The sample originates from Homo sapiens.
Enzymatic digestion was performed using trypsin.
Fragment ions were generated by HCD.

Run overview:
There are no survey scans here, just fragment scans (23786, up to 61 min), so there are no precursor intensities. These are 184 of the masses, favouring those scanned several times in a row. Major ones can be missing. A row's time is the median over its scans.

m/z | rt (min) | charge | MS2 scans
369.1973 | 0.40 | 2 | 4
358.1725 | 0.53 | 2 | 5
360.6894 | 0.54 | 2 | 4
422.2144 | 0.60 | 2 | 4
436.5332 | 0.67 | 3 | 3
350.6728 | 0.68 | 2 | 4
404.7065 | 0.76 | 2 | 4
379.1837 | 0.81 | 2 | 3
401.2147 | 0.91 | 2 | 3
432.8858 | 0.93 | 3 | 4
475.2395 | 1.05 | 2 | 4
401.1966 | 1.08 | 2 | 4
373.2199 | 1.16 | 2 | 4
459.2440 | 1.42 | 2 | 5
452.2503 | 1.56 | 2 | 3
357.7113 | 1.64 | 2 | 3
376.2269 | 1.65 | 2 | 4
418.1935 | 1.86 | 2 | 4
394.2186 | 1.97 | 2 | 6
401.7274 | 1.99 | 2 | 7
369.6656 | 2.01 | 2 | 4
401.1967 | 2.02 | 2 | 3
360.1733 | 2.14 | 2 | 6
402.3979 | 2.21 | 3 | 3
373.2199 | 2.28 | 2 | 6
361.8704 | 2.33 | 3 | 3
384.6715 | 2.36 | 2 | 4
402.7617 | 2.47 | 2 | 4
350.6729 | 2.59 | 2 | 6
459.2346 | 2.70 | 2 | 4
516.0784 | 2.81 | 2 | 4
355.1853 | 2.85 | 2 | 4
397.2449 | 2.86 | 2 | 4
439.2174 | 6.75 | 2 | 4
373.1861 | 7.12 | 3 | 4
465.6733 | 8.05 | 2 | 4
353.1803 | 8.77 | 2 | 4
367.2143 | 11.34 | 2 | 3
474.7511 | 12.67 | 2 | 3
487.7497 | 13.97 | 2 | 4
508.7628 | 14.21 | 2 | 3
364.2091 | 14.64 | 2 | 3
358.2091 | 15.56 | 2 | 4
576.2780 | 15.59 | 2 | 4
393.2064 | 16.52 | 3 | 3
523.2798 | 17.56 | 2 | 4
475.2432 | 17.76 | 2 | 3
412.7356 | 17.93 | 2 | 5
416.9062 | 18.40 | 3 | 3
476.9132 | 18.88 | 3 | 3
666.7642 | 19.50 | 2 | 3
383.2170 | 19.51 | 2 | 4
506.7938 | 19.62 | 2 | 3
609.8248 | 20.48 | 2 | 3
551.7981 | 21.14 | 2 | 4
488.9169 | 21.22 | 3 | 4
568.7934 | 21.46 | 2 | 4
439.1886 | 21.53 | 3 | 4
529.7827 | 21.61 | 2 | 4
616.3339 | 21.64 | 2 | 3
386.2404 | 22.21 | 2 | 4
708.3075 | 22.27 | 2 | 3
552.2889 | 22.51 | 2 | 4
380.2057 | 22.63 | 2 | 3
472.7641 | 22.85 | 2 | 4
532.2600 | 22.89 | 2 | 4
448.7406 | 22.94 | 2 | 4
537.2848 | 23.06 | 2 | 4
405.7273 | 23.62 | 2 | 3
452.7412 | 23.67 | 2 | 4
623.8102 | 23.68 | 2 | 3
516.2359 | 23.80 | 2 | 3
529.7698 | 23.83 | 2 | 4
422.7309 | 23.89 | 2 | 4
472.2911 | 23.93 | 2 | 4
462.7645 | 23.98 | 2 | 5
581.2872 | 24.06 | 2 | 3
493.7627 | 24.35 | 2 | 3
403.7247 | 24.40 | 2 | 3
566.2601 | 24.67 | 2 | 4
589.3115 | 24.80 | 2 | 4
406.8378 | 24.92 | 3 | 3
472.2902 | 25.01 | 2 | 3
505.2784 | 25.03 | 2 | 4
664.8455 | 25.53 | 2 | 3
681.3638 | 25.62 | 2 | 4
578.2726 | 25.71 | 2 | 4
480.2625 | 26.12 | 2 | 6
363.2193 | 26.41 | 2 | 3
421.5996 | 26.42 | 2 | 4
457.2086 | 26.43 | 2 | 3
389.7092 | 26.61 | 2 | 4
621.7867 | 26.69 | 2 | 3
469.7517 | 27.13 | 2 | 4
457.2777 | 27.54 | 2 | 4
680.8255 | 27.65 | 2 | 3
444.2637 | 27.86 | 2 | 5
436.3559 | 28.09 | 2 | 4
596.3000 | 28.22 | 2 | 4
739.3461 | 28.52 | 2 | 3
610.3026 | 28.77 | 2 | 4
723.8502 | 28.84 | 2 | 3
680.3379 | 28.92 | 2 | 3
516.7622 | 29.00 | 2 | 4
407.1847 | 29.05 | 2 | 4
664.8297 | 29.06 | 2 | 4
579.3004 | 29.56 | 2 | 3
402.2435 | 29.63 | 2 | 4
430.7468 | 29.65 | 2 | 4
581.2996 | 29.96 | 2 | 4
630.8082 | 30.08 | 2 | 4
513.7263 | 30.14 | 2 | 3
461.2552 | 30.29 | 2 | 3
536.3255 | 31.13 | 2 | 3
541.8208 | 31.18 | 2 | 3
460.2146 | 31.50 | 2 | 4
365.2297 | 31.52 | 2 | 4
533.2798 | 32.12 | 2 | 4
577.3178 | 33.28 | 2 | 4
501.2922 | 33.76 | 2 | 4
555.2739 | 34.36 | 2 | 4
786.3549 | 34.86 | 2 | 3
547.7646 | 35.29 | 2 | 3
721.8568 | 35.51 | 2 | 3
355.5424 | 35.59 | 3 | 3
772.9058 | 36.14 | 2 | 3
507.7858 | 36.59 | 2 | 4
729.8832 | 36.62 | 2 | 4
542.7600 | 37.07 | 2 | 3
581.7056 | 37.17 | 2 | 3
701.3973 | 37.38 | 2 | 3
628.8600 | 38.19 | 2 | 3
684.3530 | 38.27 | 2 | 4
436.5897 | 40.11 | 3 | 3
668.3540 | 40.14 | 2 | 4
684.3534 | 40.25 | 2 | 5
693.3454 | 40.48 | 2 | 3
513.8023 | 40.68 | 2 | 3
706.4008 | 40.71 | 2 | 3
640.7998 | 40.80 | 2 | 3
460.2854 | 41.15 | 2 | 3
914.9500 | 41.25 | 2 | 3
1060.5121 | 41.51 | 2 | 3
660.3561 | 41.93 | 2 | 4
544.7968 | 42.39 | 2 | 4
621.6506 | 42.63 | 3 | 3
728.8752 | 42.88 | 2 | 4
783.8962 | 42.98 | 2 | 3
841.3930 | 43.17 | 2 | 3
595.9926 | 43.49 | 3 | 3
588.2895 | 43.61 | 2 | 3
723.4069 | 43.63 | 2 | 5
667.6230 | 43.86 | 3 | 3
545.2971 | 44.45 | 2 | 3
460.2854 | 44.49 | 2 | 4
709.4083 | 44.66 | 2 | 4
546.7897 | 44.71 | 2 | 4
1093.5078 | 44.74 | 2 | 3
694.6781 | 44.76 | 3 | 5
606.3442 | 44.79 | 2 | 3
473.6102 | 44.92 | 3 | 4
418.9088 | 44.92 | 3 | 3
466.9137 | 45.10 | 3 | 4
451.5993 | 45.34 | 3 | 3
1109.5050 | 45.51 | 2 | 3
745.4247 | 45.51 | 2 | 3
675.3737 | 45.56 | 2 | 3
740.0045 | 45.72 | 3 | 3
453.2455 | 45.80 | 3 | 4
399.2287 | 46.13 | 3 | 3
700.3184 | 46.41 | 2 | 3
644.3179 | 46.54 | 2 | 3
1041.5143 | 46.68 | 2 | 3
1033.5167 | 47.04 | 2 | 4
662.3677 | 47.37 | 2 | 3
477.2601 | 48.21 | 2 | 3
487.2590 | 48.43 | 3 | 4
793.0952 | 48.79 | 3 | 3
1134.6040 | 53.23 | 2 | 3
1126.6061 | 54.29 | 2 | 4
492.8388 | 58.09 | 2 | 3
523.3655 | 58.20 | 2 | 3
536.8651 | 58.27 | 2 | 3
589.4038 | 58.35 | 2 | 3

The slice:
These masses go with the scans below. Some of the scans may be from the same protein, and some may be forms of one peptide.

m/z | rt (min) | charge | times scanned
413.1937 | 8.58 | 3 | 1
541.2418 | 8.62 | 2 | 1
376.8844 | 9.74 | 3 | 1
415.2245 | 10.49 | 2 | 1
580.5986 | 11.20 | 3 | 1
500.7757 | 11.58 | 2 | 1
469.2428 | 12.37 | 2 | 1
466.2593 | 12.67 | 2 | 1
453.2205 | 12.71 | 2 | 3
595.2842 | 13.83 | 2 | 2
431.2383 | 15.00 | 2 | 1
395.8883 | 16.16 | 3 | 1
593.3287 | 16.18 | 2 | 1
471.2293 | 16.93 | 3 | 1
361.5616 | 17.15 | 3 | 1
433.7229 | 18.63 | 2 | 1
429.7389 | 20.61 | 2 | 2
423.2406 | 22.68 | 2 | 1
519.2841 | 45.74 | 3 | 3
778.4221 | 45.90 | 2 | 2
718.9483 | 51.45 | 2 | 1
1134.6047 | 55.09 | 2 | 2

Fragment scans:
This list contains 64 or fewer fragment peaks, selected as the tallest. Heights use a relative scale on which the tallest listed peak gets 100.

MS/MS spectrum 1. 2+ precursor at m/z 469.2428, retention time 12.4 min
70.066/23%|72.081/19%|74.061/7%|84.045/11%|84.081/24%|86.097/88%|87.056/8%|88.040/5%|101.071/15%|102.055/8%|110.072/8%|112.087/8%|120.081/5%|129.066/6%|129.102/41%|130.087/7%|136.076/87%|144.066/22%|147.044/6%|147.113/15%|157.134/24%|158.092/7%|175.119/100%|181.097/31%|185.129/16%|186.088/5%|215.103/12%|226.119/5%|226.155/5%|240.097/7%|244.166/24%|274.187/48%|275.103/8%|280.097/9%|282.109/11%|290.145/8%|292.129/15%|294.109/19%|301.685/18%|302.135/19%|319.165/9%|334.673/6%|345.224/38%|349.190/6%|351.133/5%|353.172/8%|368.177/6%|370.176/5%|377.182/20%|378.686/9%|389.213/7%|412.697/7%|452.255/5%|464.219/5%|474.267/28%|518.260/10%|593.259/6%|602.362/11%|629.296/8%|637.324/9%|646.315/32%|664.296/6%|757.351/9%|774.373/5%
Putative peptide: LAC[+47.9847]KEAVR [probable, 90%]
Peak identities:
175.12: y1
86.10: imm(L/I)
274.19: y2
345.22: y3
474.27: y4
157.13: a2
84.08: imm(K-NH3)
377.18: y6++
72.08: imm(V)
301.69: y5++
185.13: b2
602.36: y5
84.05: imm(E-H2O)
280.10: internal-C[+47.9847]K
102.06: imm(E)
112.09: imm(R-NH3)
158.09: y1-NH3
412.70: y7++
368.18: y6-H2O++
593.26: b5
664.30: b6
464.22: b4
351.13: internal-AC[+47.9847]K

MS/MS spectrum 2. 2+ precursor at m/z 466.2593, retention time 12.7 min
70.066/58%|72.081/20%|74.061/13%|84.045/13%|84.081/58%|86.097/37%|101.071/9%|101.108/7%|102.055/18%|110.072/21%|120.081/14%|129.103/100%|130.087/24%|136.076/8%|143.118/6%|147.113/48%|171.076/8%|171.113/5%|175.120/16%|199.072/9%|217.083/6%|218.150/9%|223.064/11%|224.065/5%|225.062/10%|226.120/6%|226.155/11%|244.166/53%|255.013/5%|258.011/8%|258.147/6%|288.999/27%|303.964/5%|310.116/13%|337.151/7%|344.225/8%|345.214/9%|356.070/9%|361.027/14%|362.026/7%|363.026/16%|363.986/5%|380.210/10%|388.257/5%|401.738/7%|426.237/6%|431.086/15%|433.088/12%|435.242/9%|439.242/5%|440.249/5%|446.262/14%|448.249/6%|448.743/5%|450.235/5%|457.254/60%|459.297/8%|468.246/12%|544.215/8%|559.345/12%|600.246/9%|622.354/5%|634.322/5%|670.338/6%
Putative peptide: EDKITTPK [secure, 99%]
Peak identities:
129.10: y1-H2O
457.25: prec-H2O++
70.07: imm(P)
84.08: imm(K-NH3)
244.17: y2
147.11: y1
86.10: imm(L/I)
130.09: y1-NH3
102.06: a1
446.26: y4
84.05: imm(E-H2O)
74.06: imm(T)
559.35: y5
468.25: b4-H2O
226.16: y2-H2O
345.21: y3
344.23: y6++
401.74: y7++
101.11: imm(K)
217.08: a2
670.34: b6-H2O

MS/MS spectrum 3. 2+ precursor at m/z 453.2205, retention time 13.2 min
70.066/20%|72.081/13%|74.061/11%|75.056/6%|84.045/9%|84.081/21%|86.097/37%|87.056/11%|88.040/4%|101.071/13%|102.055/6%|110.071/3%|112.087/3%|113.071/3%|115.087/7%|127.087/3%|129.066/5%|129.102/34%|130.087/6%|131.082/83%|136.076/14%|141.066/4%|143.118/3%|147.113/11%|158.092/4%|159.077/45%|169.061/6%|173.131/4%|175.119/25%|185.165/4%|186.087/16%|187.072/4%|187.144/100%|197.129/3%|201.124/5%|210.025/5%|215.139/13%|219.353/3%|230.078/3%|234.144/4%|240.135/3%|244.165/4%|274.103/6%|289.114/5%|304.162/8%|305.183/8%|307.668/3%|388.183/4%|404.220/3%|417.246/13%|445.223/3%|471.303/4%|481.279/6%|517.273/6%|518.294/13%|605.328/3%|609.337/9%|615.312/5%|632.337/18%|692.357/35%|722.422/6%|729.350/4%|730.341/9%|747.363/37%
Putative peptide: SADNTLER [secure, 99%]
Peak identities:
131.08: a2
159.08: b2
747.36: y6
86.10: imm(L/I)
175.12: y1
632.34: y5
417.25: y3
518.29: y4
87.06: imm(N)
74.06: imm(T)
730.34: y6-NH3
84.05: imm(E-H2O)
304.16: y2
274.10: b3
102.06: imm(E)
615.31: y5-NH3
729.35: y6-H2O
141.07: b2-H2O
88.04: imm(D)
158.09: y1-NH3
112.09: imm(R-NH3)
307.67: y5-H2O++

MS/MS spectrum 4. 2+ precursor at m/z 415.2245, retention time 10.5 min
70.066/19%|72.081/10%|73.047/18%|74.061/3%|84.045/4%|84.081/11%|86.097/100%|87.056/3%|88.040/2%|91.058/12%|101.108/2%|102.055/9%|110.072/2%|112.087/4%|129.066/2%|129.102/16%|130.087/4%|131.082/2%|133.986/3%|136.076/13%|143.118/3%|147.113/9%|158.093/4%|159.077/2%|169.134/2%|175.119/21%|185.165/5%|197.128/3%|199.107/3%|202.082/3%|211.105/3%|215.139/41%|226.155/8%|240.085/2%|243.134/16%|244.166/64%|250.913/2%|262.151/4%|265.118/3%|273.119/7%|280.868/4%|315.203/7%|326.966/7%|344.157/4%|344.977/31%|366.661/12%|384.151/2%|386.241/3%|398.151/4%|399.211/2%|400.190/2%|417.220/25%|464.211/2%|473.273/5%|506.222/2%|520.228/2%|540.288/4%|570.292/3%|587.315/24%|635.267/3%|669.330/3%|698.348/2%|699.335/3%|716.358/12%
Putative peptide: LENSAAPK [secure, 99%]
Peak identities:
86.10: imm(L/I)
244.17: y2
215.14: a2
587.32: y6
70.07: imm(P)
243.13: b2
129.10: y1-H2O
716.36: y7
84.08: imm(K-NH3)
147.11: y1
102.06: imm(E)
226.16: y2-H2O
273.12: internal-NSA
315.20: y3
473.27: y5
130.09: y1-NH3
344.16: internal-NSAA
84.05: imm(E-H2O)
202.08: internal-NS
87.06: imm(N)
386.24: y4
699.34: y7-NH3
570.29: y6-NH3
698.35: y7-H2O
159.08: internal-SA
131.08: internal-SA-CO
101.11: imm(K)

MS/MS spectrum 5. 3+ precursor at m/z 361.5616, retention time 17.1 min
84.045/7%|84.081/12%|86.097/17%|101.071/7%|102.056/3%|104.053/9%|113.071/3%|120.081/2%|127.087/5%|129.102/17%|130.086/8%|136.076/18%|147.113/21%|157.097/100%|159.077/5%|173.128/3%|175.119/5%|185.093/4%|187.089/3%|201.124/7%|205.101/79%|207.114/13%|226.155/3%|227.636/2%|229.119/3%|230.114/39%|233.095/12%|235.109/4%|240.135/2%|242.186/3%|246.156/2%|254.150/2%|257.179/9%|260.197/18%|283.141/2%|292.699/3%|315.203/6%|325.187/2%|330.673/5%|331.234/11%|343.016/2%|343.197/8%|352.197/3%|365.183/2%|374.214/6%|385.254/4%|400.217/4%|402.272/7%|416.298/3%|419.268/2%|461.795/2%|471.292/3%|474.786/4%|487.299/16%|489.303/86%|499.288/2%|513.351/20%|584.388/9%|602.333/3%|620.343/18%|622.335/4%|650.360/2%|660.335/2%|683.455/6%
Putative peptide: no peptide assigned

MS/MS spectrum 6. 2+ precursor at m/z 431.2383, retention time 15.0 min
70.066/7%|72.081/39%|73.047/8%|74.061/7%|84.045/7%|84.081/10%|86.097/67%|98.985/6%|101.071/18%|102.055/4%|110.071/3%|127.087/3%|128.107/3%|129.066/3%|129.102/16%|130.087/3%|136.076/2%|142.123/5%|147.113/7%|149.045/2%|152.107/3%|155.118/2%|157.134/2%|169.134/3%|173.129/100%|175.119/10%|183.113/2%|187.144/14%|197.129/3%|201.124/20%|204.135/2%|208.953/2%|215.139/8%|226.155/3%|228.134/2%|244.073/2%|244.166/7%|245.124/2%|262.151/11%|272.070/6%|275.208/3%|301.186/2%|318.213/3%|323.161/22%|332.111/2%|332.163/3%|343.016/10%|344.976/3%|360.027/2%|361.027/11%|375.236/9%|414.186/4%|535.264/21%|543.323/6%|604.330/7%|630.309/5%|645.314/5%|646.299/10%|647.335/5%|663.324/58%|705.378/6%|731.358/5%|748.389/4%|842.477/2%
Putative peptide: LTDDVK[+43.0058]K [uncertain, 60%]
Peak identities:
86.10: imm(L/I)
72.08: imm(V)
129.10: y1-H2O
187.14: a2
84.08: imm(K-NH3)
215.14: b2
74.06: imm(T)
147.11: y1
647.34: y5
630.31: y5-NH3
731.36: y6-NH3
748.39: y6
197.13: b2-H2O
318.21: y2
130.09: y1-NH3
332.11: internal-TDD
301.19: y2-NH3

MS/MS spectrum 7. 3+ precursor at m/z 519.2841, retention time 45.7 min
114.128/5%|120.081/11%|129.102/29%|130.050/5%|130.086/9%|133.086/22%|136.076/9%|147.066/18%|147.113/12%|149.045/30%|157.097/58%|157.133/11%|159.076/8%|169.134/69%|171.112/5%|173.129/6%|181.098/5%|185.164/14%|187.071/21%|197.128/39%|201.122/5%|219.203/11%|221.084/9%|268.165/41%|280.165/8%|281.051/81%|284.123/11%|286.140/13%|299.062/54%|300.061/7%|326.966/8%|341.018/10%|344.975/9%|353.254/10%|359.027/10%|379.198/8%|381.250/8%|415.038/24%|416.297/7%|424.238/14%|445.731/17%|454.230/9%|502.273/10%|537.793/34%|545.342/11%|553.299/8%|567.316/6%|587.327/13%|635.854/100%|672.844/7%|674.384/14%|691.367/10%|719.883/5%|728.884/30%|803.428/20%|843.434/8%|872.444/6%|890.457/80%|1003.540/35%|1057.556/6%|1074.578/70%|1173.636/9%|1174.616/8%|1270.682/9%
Putative peptide: VGEPVALSEEERLK [secure, 99%]
Peak identities:
635.85: y11++
890.46: y7
1074.58: y9
169.13: internal-PV-CO
157.10: b2
268.17: internal-PVA
197.13: internal-PV
1003.54: y8
537.79: y9++
728.88: y13++
129.10: a2
187.07: internal-GE
803.43: y6
445.73: y7++
424.24: y11+++
674.38: y5
587.33: y10++
286.14: b3
147.11: y1
545.34: y4
284.12: internal-GEP
691.37: y12-H2O++
502.27: y8++
1173.64: y10
130.09: y1-NH3
381.25: internal-PVAL
553.30: b6
159.08: internal-GE-CO
416.30: y3
173.13: internal-LS-CO
1057.56: y9-NH3
872.44: y7-H2O
201.12: internal-LS
719.88: y13-H2O++
171.11: internal-VA

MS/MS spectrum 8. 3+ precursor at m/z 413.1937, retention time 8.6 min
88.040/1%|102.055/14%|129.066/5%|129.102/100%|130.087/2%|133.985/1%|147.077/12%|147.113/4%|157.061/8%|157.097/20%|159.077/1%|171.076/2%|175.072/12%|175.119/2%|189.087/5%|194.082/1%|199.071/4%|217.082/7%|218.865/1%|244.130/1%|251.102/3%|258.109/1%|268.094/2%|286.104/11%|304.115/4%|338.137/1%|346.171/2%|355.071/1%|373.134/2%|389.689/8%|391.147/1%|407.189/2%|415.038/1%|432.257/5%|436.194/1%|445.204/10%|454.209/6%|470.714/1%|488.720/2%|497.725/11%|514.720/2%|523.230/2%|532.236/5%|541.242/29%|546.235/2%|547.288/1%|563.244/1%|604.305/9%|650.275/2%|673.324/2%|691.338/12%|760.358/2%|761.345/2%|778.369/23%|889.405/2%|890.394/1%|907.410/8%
Putative peptide: GVSSESSGDREK [secure, 99%]
Peak identities:
129.10: a2
541.24: y10++
778.37: y7
157.10: b2
102.06: imm(E)
691.34: y6
147.08: internal-SS-CO
175.07: internal-SS
286.10: internal-SSE-H2O
497.73: y9++
445.20: y8-H2O++
604.31: y5
389.69: y7++
157.06: internal-SS-H2O
907.41: y8
217.08: internal-SE
454.21: y8++
432.26: y3
189.09: internal-SE-CO
532.24: y10-H2O++
199.07: internal-SE-H2O
147.11: y1
304.12: internal-SSE
130.09: y1-NH3
488.72: y9-H2O++
761.35: y7-NH3
760.36: y7-H2O
346.17: y6++
546.24: b11++
889.41: y8-H2O
673.32: y6-H2O
407.19: prec-H2O+++
547.29: y4
890.39: y8-NH3
88.04: imm(D)
244.13: b3
391.15: internal-SSES

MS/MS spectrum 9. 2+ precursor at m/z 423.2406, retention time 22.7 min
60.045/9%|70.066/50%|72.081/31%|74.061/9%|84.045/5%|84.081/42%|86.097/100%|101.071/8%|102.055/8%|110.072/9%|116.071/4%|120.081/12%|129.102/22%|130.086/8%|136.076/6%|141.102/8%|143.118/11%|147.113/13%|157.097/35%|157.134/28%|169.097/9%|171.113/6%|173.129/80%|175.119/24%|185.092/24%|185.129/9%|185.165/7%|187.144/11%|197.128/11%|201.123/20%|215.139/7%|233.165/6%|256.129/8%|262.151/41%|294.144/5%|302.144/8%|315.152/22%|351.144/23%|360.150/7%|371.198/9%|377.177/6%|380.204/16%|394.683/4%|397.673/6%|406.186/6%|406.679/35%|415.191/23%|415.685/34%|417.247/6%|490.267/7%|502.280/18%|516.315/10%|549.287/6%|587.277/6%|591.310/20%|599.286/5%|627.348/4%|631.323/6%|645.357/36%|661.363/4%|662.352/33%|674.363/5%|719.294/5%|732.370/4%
Putative peptide: TVEVLER [probable, 95%]
Peak identities:
86.10: imm(L/I)
173.13: a2
645.36: y5
72.08: imm(V)
175.12: y1
201.12: b2
516.32: y4
74.06: a1
102.06: imm(E)
417.25: y3
84.05: imm(E-H2O)
627.35: y5-H2O

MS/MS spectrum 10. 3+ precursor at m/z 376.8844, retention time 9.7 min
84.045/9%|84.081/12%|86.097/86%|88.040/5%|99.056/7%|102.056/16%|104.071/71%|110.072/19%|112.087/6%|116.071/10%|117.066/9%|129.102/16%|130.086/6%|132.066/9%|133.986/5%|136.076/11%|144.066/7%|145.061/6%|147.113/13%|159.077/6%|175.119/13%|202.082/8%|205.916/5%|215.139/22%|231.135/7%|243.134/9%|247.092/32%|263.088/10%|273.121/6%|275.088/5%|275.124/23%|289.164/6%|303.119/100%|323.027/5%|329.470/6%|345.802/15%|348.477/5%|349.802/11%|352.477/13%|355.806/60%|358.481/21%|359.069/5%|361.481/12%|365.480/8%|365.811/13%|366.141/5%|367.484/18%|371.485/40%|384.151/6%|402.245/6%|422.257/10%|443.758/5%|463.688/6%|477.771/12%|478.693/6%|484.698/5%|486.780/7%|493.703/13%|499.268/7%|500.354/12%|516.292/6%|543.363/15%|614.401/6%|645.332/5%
Putative peptide: LENSAAPK[+43.0058]KK [outside chance, 20%]; else LENSAAPKK[+43.0058]K [outside chance, 20%]
Localization is not certain.
Peak identities (best match):
86.10: imm(L/I)
215.14: a2
102.06: imm(E)
129.10: y1-H2O
543.36: y4
147.11: y1
84.08: imm(K-NH3)
243.13: b2
84.05: imm(E-H2O)
499.27: y9-H2O++
614.40: y5
130.09: y1-NH3
443.76: y8++

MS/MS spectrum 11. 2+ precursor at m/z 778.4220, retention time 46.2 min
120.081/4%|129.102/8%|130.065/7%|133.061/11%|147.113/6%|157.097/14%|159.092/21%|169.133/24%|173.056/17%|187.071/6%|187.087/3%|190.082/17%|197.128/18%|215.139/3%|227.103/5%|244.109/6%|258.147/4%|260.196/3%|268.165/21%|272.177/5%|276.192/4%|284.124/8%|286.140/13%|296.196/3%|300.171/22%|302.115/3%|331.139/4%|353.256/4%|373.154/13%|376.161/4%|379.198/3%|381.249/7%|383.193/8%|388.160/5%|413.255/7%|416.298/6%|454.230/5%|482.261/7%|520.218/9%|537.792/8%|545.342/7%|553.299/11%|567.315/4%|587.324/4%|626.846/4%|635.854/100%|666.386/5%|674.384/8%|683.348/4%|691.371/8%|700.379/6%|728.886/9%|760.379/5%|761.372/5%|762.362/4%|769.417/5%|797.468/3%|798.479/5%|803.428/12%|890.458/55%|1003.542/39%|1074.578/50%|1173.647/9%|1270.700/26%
Same neutral mass as scan 7, at another charge and at about the same time. Shared peaks include scan 7's y7, y8, y9, y9++, y10, y10++, y11++ and y13++.
Putative peptide: VGEPVALSEEERLK [secure, 99%]
Peak identities:
635.85: y11++
890.46: y7
1074.58: y9
1003.54: y8
1270.70: y11
169.13: internal-PV-CO
268.17: internal-PVA
197.13: internal-PV
157.10: b2
286.14: b3
803.43: y6
553.30: b6
1173.65: y10
728.89: y13++
383.19: b4
129.10: a2
691.37: y12-H2O++
284.12: internal-GEP
537.79: y9++
674.38: y5
381.25: internal-PVAL
482.26: b5
545.34: y4
147.11: y1
700.38: y12++
416.30: y3
187.07: internal-GE
666.39: b7
227.10: internal-EP
769.42: prec-H2O++
626.85: y11-H2O++
587.32: y10++
258.15: a3
260.20: y2

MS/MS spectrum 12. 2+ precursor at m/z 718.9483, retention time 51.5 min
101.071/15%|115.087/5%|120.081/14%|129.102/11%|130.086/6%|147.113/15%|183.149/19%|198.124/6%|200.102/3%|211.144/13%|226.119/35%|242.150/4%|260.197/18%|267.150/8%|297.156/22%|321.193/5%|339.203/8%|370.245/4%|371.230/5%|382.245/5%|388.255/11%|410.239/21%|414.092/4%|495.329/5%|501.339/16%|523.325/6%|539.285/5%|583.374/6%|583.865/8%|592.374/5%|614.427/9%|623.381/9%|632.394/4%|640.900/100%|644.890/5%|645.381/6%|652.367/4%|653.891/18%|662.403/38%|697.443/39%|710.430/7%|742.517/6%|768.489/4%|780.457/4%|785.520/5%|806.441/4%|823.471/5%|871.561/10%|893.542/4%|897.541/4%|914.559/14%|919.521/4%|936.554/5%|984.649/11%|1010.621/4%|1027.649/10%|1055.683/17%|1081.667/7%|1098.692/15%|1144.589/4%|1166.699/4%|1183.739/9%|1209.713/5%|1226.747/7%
Putative peptide: IPQALEK[+43.0058]ILQLK [probable, 90%]
Peak identities:
662.40: y11++
226.12: internal-PQ
297.16: internal-PQA
410.24: b4
183.15: a2
653.89: y11-NH3++
260.20: y2
501.34: y4
1098.69: y9
101.07: imm(Q)
147.11: y1
914.56: y7
211.14: b2
129.10: y1-H2O
388.26: y3
1027.65: y8
614.43: y5
339.20: b3
710.43: prec-NH3++
1226.75: y10
1081.67: y9-NH3
198.12: internal-PQ-CO
130.09: y1-NH3
523.33: b5
823.47: b7
371.23: y3-NH3
1209.71: y10-NH3
382.25: a4
539.29: internal-PQALE
936.55: b8
321.19: b3-H2O
785.52: y6
495.33: a5
242.15: internal-LQ
897.54: y7-NH3
806.44: b7-NH3
370.25: y3-H2O
652.37: b6
919.52: b8-NH3
1010.62: y8-NH3
200.10: internal-QA

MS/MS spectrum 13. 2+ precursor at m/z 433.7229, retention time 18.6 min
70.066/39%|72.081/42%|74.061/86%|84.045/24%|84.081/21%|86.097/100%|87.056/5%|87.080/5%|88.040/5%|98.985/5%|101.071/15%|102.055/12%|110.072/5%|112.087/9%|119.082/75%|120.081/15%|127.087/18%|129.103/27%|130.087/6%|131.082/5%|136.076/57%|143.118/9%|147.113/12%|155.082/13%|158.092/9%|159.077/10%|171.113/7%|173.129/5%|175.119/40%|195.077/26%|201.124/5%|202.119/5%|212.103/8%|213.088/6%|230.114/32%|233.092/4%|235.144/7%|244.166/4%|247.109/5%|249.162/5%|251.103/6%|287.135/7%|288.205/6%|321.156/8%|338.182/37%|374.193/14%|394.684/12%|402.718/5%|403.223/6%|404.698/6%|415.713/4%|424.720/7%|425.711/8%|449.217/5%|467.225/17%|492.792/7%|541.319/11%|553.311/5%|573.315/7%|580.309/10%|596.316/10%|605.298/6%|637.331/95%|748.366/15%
Putative peptide: TQGLEYR [secure, 99%]
Peak identities:
86.10: imm(L/I)
637.33: y5
74.06: a1
136.08: imm(Y)
175.12: y1
338.18: y2
230.11: b2
84.05: imm(E-H2O)
467.23: y3
101.07: imm(Q)
748.37: y6-NH3
374.19: y6-H2O++
102.06: imm(E)
580.31: y4
112.09: imm(R-NH3)
158.09: y1-NH3
143.12: internal-GL-CO
212.10: b2-H2O
321.16: y2-NH3
287.14: b3
171.11: internal-GL
424.72: prec-H2O++
213.09: b2-NH3
449.22: y3-H2O
202.12: a2

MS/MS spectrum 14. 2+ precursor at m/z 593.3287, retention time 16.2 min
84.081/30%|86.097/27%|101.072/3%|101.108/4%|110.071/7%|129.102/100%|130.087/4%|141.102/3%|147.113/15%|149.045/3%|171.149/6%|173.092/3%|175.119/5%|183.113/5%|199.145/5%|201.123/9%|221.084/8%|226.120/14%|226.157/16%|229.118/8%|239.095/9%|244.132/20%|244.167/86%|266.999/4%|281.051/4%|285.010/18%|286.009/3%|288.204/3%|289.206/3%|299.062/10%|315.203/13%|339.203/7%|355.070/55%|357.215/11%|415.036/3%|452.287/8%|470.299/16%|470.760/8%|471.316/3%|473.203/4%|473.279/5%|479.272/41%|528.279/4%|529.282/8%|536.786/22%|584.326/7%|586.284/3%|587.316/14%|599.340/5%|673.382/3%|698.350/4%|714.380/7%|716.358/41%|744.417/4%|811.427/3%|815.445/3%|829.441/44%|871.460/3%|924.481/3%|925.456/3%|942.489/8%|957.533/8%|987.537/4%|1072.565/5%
Compared with scan 4, the neutral mass is about 356.21 Da heavier. Recurring here: scan 4's y1, y2, y3, y6 and y7. Moved by the same mass: that scan's b2 to 599.34 (b5 here).
Putative peptide: LDKLENSAAPK [secure, 99%]
Peak identities:
129.10: y1-H2O
244.17: y2
829.44: y8
479.27: y9++
716.36: y7
84.08: imm(K-NH3)
86.10: imm(L/I)
536.79: y10++
244.13: internal-DK
226.16: y2-H2O
470.30: b4
147.11: y1
587.32: y6
315.20: y3
357.22: b3
201.12: a2
452.29: b4-H2O
957.53: y9
229.12: b2
470.76: y9-NH3++
942.49: b9
339.20: b3-H2O
584.33: prec-H2O++
1072.57: y10
599.34: b5
130.09: y1-NH3
101.11: imm(K)
698.35: y7-H2O
811.43: y8-H2O
924.48: b9-H2O
925.46: b9-NH3
871.46: b8

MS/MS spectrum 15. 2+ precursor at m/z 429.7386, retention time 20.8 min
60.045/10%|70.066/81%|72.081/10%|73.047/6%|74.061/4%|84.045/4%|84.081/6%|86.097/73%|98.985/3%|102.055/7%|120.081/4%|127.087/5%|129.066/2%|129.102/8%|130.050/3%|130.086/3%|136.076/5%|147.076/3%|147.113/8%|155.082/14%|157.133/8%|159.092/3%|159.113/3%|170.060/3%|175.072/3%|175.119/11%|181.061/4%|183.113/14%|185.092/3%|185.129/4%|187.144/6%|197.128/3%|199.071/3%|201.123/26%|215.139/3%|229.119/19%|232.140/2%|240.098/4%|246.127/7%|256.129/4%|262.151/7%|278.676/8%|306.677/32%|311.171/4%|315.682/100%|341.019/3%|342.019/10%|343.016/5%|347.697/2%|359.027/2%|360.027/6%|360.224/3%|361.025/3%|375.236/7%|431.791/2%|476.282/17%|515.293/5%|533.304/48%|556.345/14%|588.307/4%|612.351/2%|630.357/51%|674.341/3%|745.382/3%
Putative peptide: LDPGTISR [secure, 99%]
Peak identities:
315.68: y6++
70.07: imm(P)
86.10: imm(L/I)
630.36: y6
533.30: y5
306.68: y6-H2O++
201.12: a2
229.12: b2
476.28: y4
155.08: internal-PG
175.12: y1
60.05: imm(S)
375.24: y3
262.15: y2
187.14: internal-TI-CO
127.09: internal-PG-CO
515.29: y5-H2O
256.13: internal-PGT
74.06: imm(T)
215.14: internal-TI
197.13: internal-TI-H2O
745.38: y7
612.35: y6-H2O

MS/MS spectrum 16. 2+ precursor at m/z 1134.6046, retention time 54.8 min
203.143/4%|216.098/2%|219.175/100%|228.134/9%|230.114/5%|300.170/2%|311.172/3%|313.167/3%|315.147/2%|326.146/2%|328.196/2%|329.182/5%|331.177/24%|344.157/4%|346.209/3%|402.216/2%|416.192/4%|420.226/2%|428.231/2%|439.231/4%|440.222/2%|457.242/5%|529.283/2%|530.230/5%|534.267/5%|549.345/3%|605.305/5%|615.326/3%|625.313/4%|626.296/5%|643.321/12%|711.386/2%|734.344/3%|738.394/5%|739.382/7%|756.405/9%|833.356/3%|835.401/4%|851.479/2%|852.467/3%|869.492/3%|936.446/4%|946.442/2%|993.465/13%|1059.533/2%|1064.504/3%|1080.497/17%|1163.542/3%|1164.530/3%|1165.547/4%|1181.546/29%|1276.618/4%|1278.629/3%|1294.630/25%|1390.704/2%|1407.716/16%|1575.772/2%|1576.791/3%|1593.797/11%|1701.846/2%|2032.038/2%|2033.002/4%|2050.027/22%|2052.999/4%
Putative peptide: unidentified

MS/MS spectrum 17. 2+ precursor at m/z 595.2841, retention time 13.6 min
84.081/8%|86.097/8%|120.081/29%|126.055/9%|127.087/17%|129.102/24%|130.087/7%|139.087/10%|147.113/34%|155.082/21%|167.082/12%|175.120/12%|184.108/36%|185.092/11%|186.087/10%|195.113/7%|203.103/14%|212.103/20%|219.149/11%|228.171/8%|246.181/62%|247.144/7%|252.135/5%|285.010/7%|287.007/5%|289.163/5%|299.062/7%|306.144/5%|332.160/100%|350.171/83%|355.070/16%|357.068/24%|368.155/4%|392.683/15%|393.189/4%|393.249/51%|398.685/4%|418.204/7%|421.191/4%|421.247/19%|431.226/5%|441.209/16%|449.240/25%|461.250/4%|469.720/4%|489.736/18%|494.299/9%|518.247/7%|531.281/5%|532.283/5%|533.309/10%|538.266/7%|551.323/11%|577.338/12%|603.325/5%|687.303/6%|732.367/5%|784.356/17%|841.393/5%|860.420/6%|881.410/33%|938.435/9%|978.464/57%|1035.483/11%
Putative peptide: [+57.0215]-GPPPPPGDENR [outside chance, 30%]
Peak identities:
978.46: y9
184.11: a2
881.41: y8
212.10: b2
489.74: y9++
784.36: y7
441.21: y8++
392.68: y7++
175.12: y1
418.20: y3
538.27: y10++
687.30: y6
252.14: internal-PPG
289.16: y2

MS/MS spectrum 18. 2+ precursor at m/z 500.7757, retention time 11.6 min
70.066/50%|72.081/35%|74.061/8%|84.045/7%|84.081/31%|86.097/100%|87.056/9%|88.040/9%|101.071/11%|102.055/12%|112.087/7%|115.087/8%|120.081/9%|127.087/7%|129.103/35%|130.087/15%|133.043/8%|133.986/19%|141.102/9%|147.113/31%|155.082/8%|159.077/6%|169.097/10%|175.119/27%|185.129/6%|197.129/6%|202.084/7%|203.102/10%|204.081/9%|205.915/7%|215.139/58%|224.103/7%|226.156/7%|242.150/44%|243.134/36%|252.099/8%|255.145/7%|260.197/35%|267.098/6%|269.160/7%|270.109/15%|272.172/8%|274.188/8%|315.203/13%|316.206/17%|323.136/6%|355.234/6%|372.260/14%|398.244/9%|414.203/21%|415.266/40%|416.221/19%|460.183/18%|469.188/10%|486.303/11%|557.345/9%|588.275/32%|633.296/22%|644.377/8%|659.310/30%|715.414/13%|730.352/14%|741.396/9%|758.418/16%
Against scan 4, the neutral mass is about 171.10 Da heavier. The peaks in common include scan 4's b2 and y1. Shifted by that mass: that scan's y2 to 415.27 (y3 here), y3 to 486.30 (y4 here), y4 to 557.35 (y5 here), y5 to 644.38 (y6 here), y6 to 758.42 (y7 here).
Putative peptide: LENSAAPK[+43.0058]K [probable, 90%]
Peak identities:
86.10: imm(L/I)
215.14: a2
70.07: imm(P)
415.27: y3
243.13: b2
129.10: y1-H2O
84.08: imm(K-NH3)
147.11: y1
758.42: y7
130.09: y1-NH3
102.06: imm(E)
486.30: y4
87.06: imm(N)
741.40: y7-NH3
398.24: y3-NH3
557.35: y5
644.38: y6
84.05: imm(E-H2O)

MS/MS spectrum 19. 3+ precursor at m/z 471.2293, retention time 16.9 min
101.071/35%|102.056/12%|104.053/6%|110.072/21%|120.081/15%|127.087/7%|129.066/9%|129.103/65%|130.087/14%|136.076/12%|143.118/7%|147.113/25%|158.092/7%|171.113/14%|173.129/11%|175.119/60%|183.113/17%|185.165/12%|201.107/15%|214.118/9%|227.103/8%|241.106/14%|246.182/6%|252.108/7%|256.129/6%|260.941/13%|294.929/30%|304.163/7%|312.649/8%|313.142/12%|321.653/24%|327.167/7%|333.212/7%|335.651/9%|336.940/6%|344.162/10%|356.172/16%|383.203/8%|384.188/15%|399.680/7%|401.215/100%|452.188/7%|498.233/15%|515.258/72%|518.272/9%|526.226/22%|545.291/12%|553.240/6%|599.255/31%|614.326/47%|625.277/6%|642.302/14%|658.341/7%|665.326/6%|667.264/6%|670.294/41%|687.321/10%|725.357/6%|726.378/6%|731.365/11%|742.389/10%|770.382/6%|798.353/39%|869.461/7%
Putative peptide: AFHNEAQVNPER [secure, 99%]
Peak identities:
401.22: y3
515.26: y4
175.12: y1
614.33: y5
670.29: b6
798.35: b7
101.07: imm(Q)
599.26: b5
110.07: imm(H)
356.17: b3
384.19: y3-NH3
498.23: y4-NH3
120.08: imm(F)
642.30: a6
102.06: imm(E)
742.39: y6
335.65: b6++
214.12: internal-VN
383.20: y3-H2O
227.10: internal-PE
452.19: internal-HNEA
252.11: internal-HN
399.68: b7++
158.09: y1-NH3
304.16: y2
725.36: y6-NH3

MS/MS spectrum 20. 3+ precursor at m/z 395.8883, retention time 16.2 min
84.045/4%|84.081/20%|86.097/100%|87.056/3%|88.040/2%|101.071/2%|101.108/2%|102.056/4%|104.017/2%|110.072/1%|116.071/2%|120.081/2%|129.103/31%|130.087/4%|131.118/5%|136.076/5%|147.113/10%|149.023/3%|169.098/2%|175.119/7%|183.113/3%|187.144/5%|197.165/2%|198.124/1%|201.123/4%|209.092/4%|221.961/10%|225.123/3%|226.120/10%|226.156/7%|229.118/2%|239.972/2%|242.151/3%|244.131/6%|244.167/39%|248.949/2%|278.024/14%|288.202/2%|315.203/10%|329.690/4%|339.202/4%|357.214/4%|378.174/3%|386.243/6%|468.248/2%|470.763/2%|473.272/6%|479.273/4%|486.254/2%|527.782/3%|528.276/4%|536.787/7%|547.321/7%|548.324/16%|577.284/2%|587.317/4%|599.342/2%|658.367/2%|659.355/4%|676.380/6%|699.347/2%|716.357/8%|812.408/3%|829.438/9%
The same neutral mass as scan 14, at another charge and at about the same time. Shared peaks include that scan's y1, y2, y3, y6, y7, y8, y9++ and y10++.
Putative peptide: LDKLENSAAPK [secure, 99%]
Peak identities:
86.10: imm(L/I)
244.17: y2
129.10: y1-H2O
84.08: imm(K-NH3)
147.11: y1
315.20: y3
829.44: y8
716.36: y7
536.79: y10++
226.16: y2-H2O
244.13: internal-DK
473.27: y5
386.24: y4
102.06: imm(E)
201.12: a2
479.27: y9++
339.20: b3-H2O
587.32: y6
528.28: y10-NH3++
357.21: b3
130.09: y1-NH3
84.05: imm(E-H2O)
87.06: imm(N)
812.41: y8-NH3
527.78: y10-H2O++
229.12: b2
470.76: y9-NH3++
101.11: imm(K)
169.10: internal-AP
88.04: imm(D)
486.25: internal-DKLE
599.34: b5

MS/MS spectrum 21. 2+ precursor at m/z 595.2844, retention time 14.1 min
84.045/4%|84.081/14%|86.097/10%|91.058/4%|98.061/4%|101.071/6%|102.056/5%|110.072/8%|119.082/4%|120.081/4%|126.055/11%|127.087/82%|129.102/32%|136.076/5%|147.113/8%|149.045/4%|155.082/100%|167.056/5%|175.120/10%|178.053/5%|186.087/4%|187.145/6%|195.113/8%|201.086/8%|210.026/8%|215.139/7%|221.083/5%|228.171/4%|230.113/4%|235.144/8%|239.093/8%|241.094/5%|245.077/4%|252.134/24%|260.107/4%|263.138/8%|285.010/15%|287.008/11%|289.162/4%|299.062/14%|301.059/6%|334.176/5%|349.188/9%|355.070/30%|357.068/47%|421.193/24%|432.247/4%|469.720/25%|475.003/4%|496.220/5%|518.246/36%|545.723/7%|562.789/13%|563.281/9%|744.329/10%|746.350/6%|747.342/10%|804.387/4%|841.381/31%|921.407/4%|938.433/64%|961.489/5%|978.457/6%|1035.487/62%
Putative peptide: GPPPPPGDE[+57.0215]NR [outside chance, 35%]; else GPPPPPGD[+57.0215]ENR [outside chance, 35%]
Localization is not certain.
Peak identities (best match):
155.08: b2
127.09: a2
938.43: y8
1035.49: y9
518.25: y9++
841.38: y7
469.72: y8++
252.13: b3
421.19: y7++
744.33: y6
175.12: y1
349.19: b4
195.11: internal-PP
921.41: y8-NH3
289.16: y2

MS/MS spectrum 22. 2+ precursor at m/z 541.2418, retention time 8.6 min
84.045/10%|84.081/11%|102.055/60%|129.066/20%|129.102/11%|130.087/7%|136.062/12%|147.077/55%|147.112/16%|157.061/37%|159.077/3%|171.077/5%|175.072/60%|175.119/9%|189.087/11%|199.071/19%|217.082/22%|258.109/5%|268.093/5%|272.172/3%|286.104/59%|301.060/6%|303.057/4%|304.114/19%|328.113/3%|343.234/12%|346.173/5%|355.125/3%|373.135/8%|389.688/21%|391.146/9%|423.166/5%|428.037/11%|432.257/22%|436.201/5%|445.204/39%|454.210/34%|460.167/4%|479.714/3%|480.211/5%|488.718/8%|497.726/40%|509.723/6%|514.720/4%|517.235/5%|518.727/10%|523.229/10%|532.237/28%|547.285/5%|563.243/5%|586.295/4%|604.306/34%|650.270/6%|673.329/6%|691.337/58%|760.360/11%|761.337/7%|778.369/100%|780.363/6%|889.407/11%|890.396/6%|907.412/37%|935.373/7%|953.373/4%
Relative to scan 8, the neutral mass is about 156.09 Da lighter. The peaks in common include that scan's y5, y6, y6++, y7, y7++, y8, y8++ and y9++.
Putative peptide: SSESSGDREK [secure, 99%]
Peak identities:
778.37: y7
175.07: b2
102.06: imm(E)
286.10: b3-H2O
691.34: y6
147.08: a2
497.73: y9++
445.20: y8-H2O++
907.41: y8
157.06: b2-H2O
454.21: y8++
604.31: y5
532.24: prec-H2O++
217.08: internal-SE
432.26: y3
389.69: y7++
304.11: b3
199.07: internal-SE-H2O
147.11: y1
84.08: imm(K-NH3)
760.36: y7-H2O
889.41: y8-H2O
129.10: y1-H2O
189.09: internal-SE-CO
84.05: imm(E-H2O)
391.15: b4
373.14: b4-H2O
488.72: y9-H2O++
761.34: y7-NH3
935.37: b9
130.09: y1-NH3
673.33: y6-H2O
346.17: y6++
547.29: y4
460.17: b5-H2O
586.30: y5-H2O

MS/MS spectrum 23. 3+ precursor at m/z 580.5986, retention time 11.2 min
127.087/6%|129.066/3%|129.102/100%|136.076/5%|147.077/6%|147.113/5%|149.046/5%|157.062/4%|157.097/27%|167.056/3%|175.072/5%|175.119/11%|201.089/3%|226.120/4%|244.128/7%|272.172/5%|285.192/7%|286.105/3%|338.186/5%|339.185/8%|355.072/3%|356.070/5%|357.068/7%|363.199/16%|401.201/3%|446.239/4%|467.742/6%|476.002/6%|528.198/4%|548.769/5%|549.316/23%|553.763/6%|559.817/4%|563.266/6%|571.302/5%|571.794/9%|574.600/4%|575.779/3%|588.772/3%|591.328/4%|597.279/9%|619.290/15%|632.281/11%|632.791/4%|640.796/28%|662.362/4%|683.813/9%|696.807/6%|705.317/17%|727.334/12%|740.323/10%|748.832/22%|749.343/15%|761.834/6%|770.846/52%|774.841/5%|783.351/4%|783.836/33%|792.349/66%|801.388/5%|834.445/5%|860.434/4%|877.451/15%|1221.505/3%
Against scan 8, this peptide measures about 502.21 Da heavier. Shared peaks include that scan's b2 and b3. Moved by the same mass, divided by the ion's charge: scan 8's y6++ to 597.28 (y10++ here), y7++ to 640.80 (y11++ here), y8++ to 705.32 (y12++ here), y9++ to 748.83 (y13++ here), y10++ to 792.35 (y14++ here).
Putative peptide: GVSSESSGDREK[+43.0058]DSTR [favoured, 80%]
Peak identities:
129.10: a2
792.35: y14++
783.84: y14-NH3++
640.80: y11++
157.10: b2
748.83: y13++
705.32: y12++
363.20: y3
175.12: y1
632.28: y11-NH3++
740.32: y13-NH3++
597.28: y10++
244.13: b3
696.81: y12-NH3++
553.76: y9++
467.74: y7++
147.08: internal-SS-CO
175.07: internal-SS
157.06: internal-SS-H2O
574.60: prec-H2O+++
226.12: b3-H2O
588.77: y10-NH3++

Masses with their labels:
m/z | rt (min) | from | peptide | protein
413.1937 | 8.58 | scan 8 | GVSSESSGDREK | SF3B2
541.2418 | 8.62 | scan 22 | SSESSGDREK | SF3B2
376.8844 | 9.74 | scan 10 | LENSAAPK[+43.0058]KK (only a guess) | SF3B2, if the peptide is right
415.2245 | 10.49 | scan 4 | LENSAAPK | SF3B2
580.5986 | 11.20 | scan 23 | GVSSESSGDREK[+43.0058]DSTR (uncertain) | SF3B2, if the peptide is right
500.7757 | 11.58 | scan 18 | LENSAAPK[+43.0058]K | SF3B2
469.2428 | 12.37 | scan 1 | LAC[+47.9847]KEAVR | TCP1
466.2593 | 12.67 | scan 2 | EDKITTPK | ZFAND5
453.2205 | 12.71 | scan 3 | SADNTLER | MAGI1
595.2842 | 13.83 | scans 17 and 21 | GPPPPPGDE[+57.0215]NR (only a guess) | SF3B2, if the peptide is right
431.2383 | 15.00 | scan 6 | LTDDVK[+43.0058]K (uncertain) | SF3B2, if the peptide is right
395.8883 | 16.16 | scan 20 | LDKLENSAAPK | SF3B2
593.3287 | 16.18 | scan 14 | LDKLENSAAPK | SF3B2
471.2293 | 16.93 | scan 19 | AFHNEAQVNPER | TCP1
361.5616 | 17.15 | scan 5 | unknown | -
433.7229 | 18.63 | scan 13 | TQGLEYR | ZBTB7B
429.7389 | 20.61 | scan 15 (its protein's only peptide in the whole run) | LDPGTISR | P4HA2 (rests on one peptide)
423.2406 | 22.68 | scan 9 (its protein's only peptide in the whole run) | TVEVLER | JADE3 (or a close relative) (rests on one peptide)
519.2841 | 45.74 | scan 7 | VGEPVALSEEERLK | SF3B2
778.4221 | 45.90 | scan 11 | VGEPVALSEEERLK | SF3B2
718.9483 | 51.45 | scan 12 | IPQALEK[+43.0058]ILQLK | SF3B2
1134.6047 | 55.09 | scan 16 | unknown | -

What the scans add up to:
- Scans 1 and 19: 2 peptides of T-complex protein 1 subunit alpha (TCP1, P17987). These scans cover residues 123-130 and 469-480 of its 556 residues.
- Scans 4, 7, 8, 11, 12, 14, 18, 20 and 22: 7 peptides of Splicing factor 3B subunit 2 (SF3B2, Q13435). These scans cover residues 135-148, 269-280, 341-352 and 410-421 of its 895 residues. Scans 6, 10, 17, 21 and 23 may belong here too.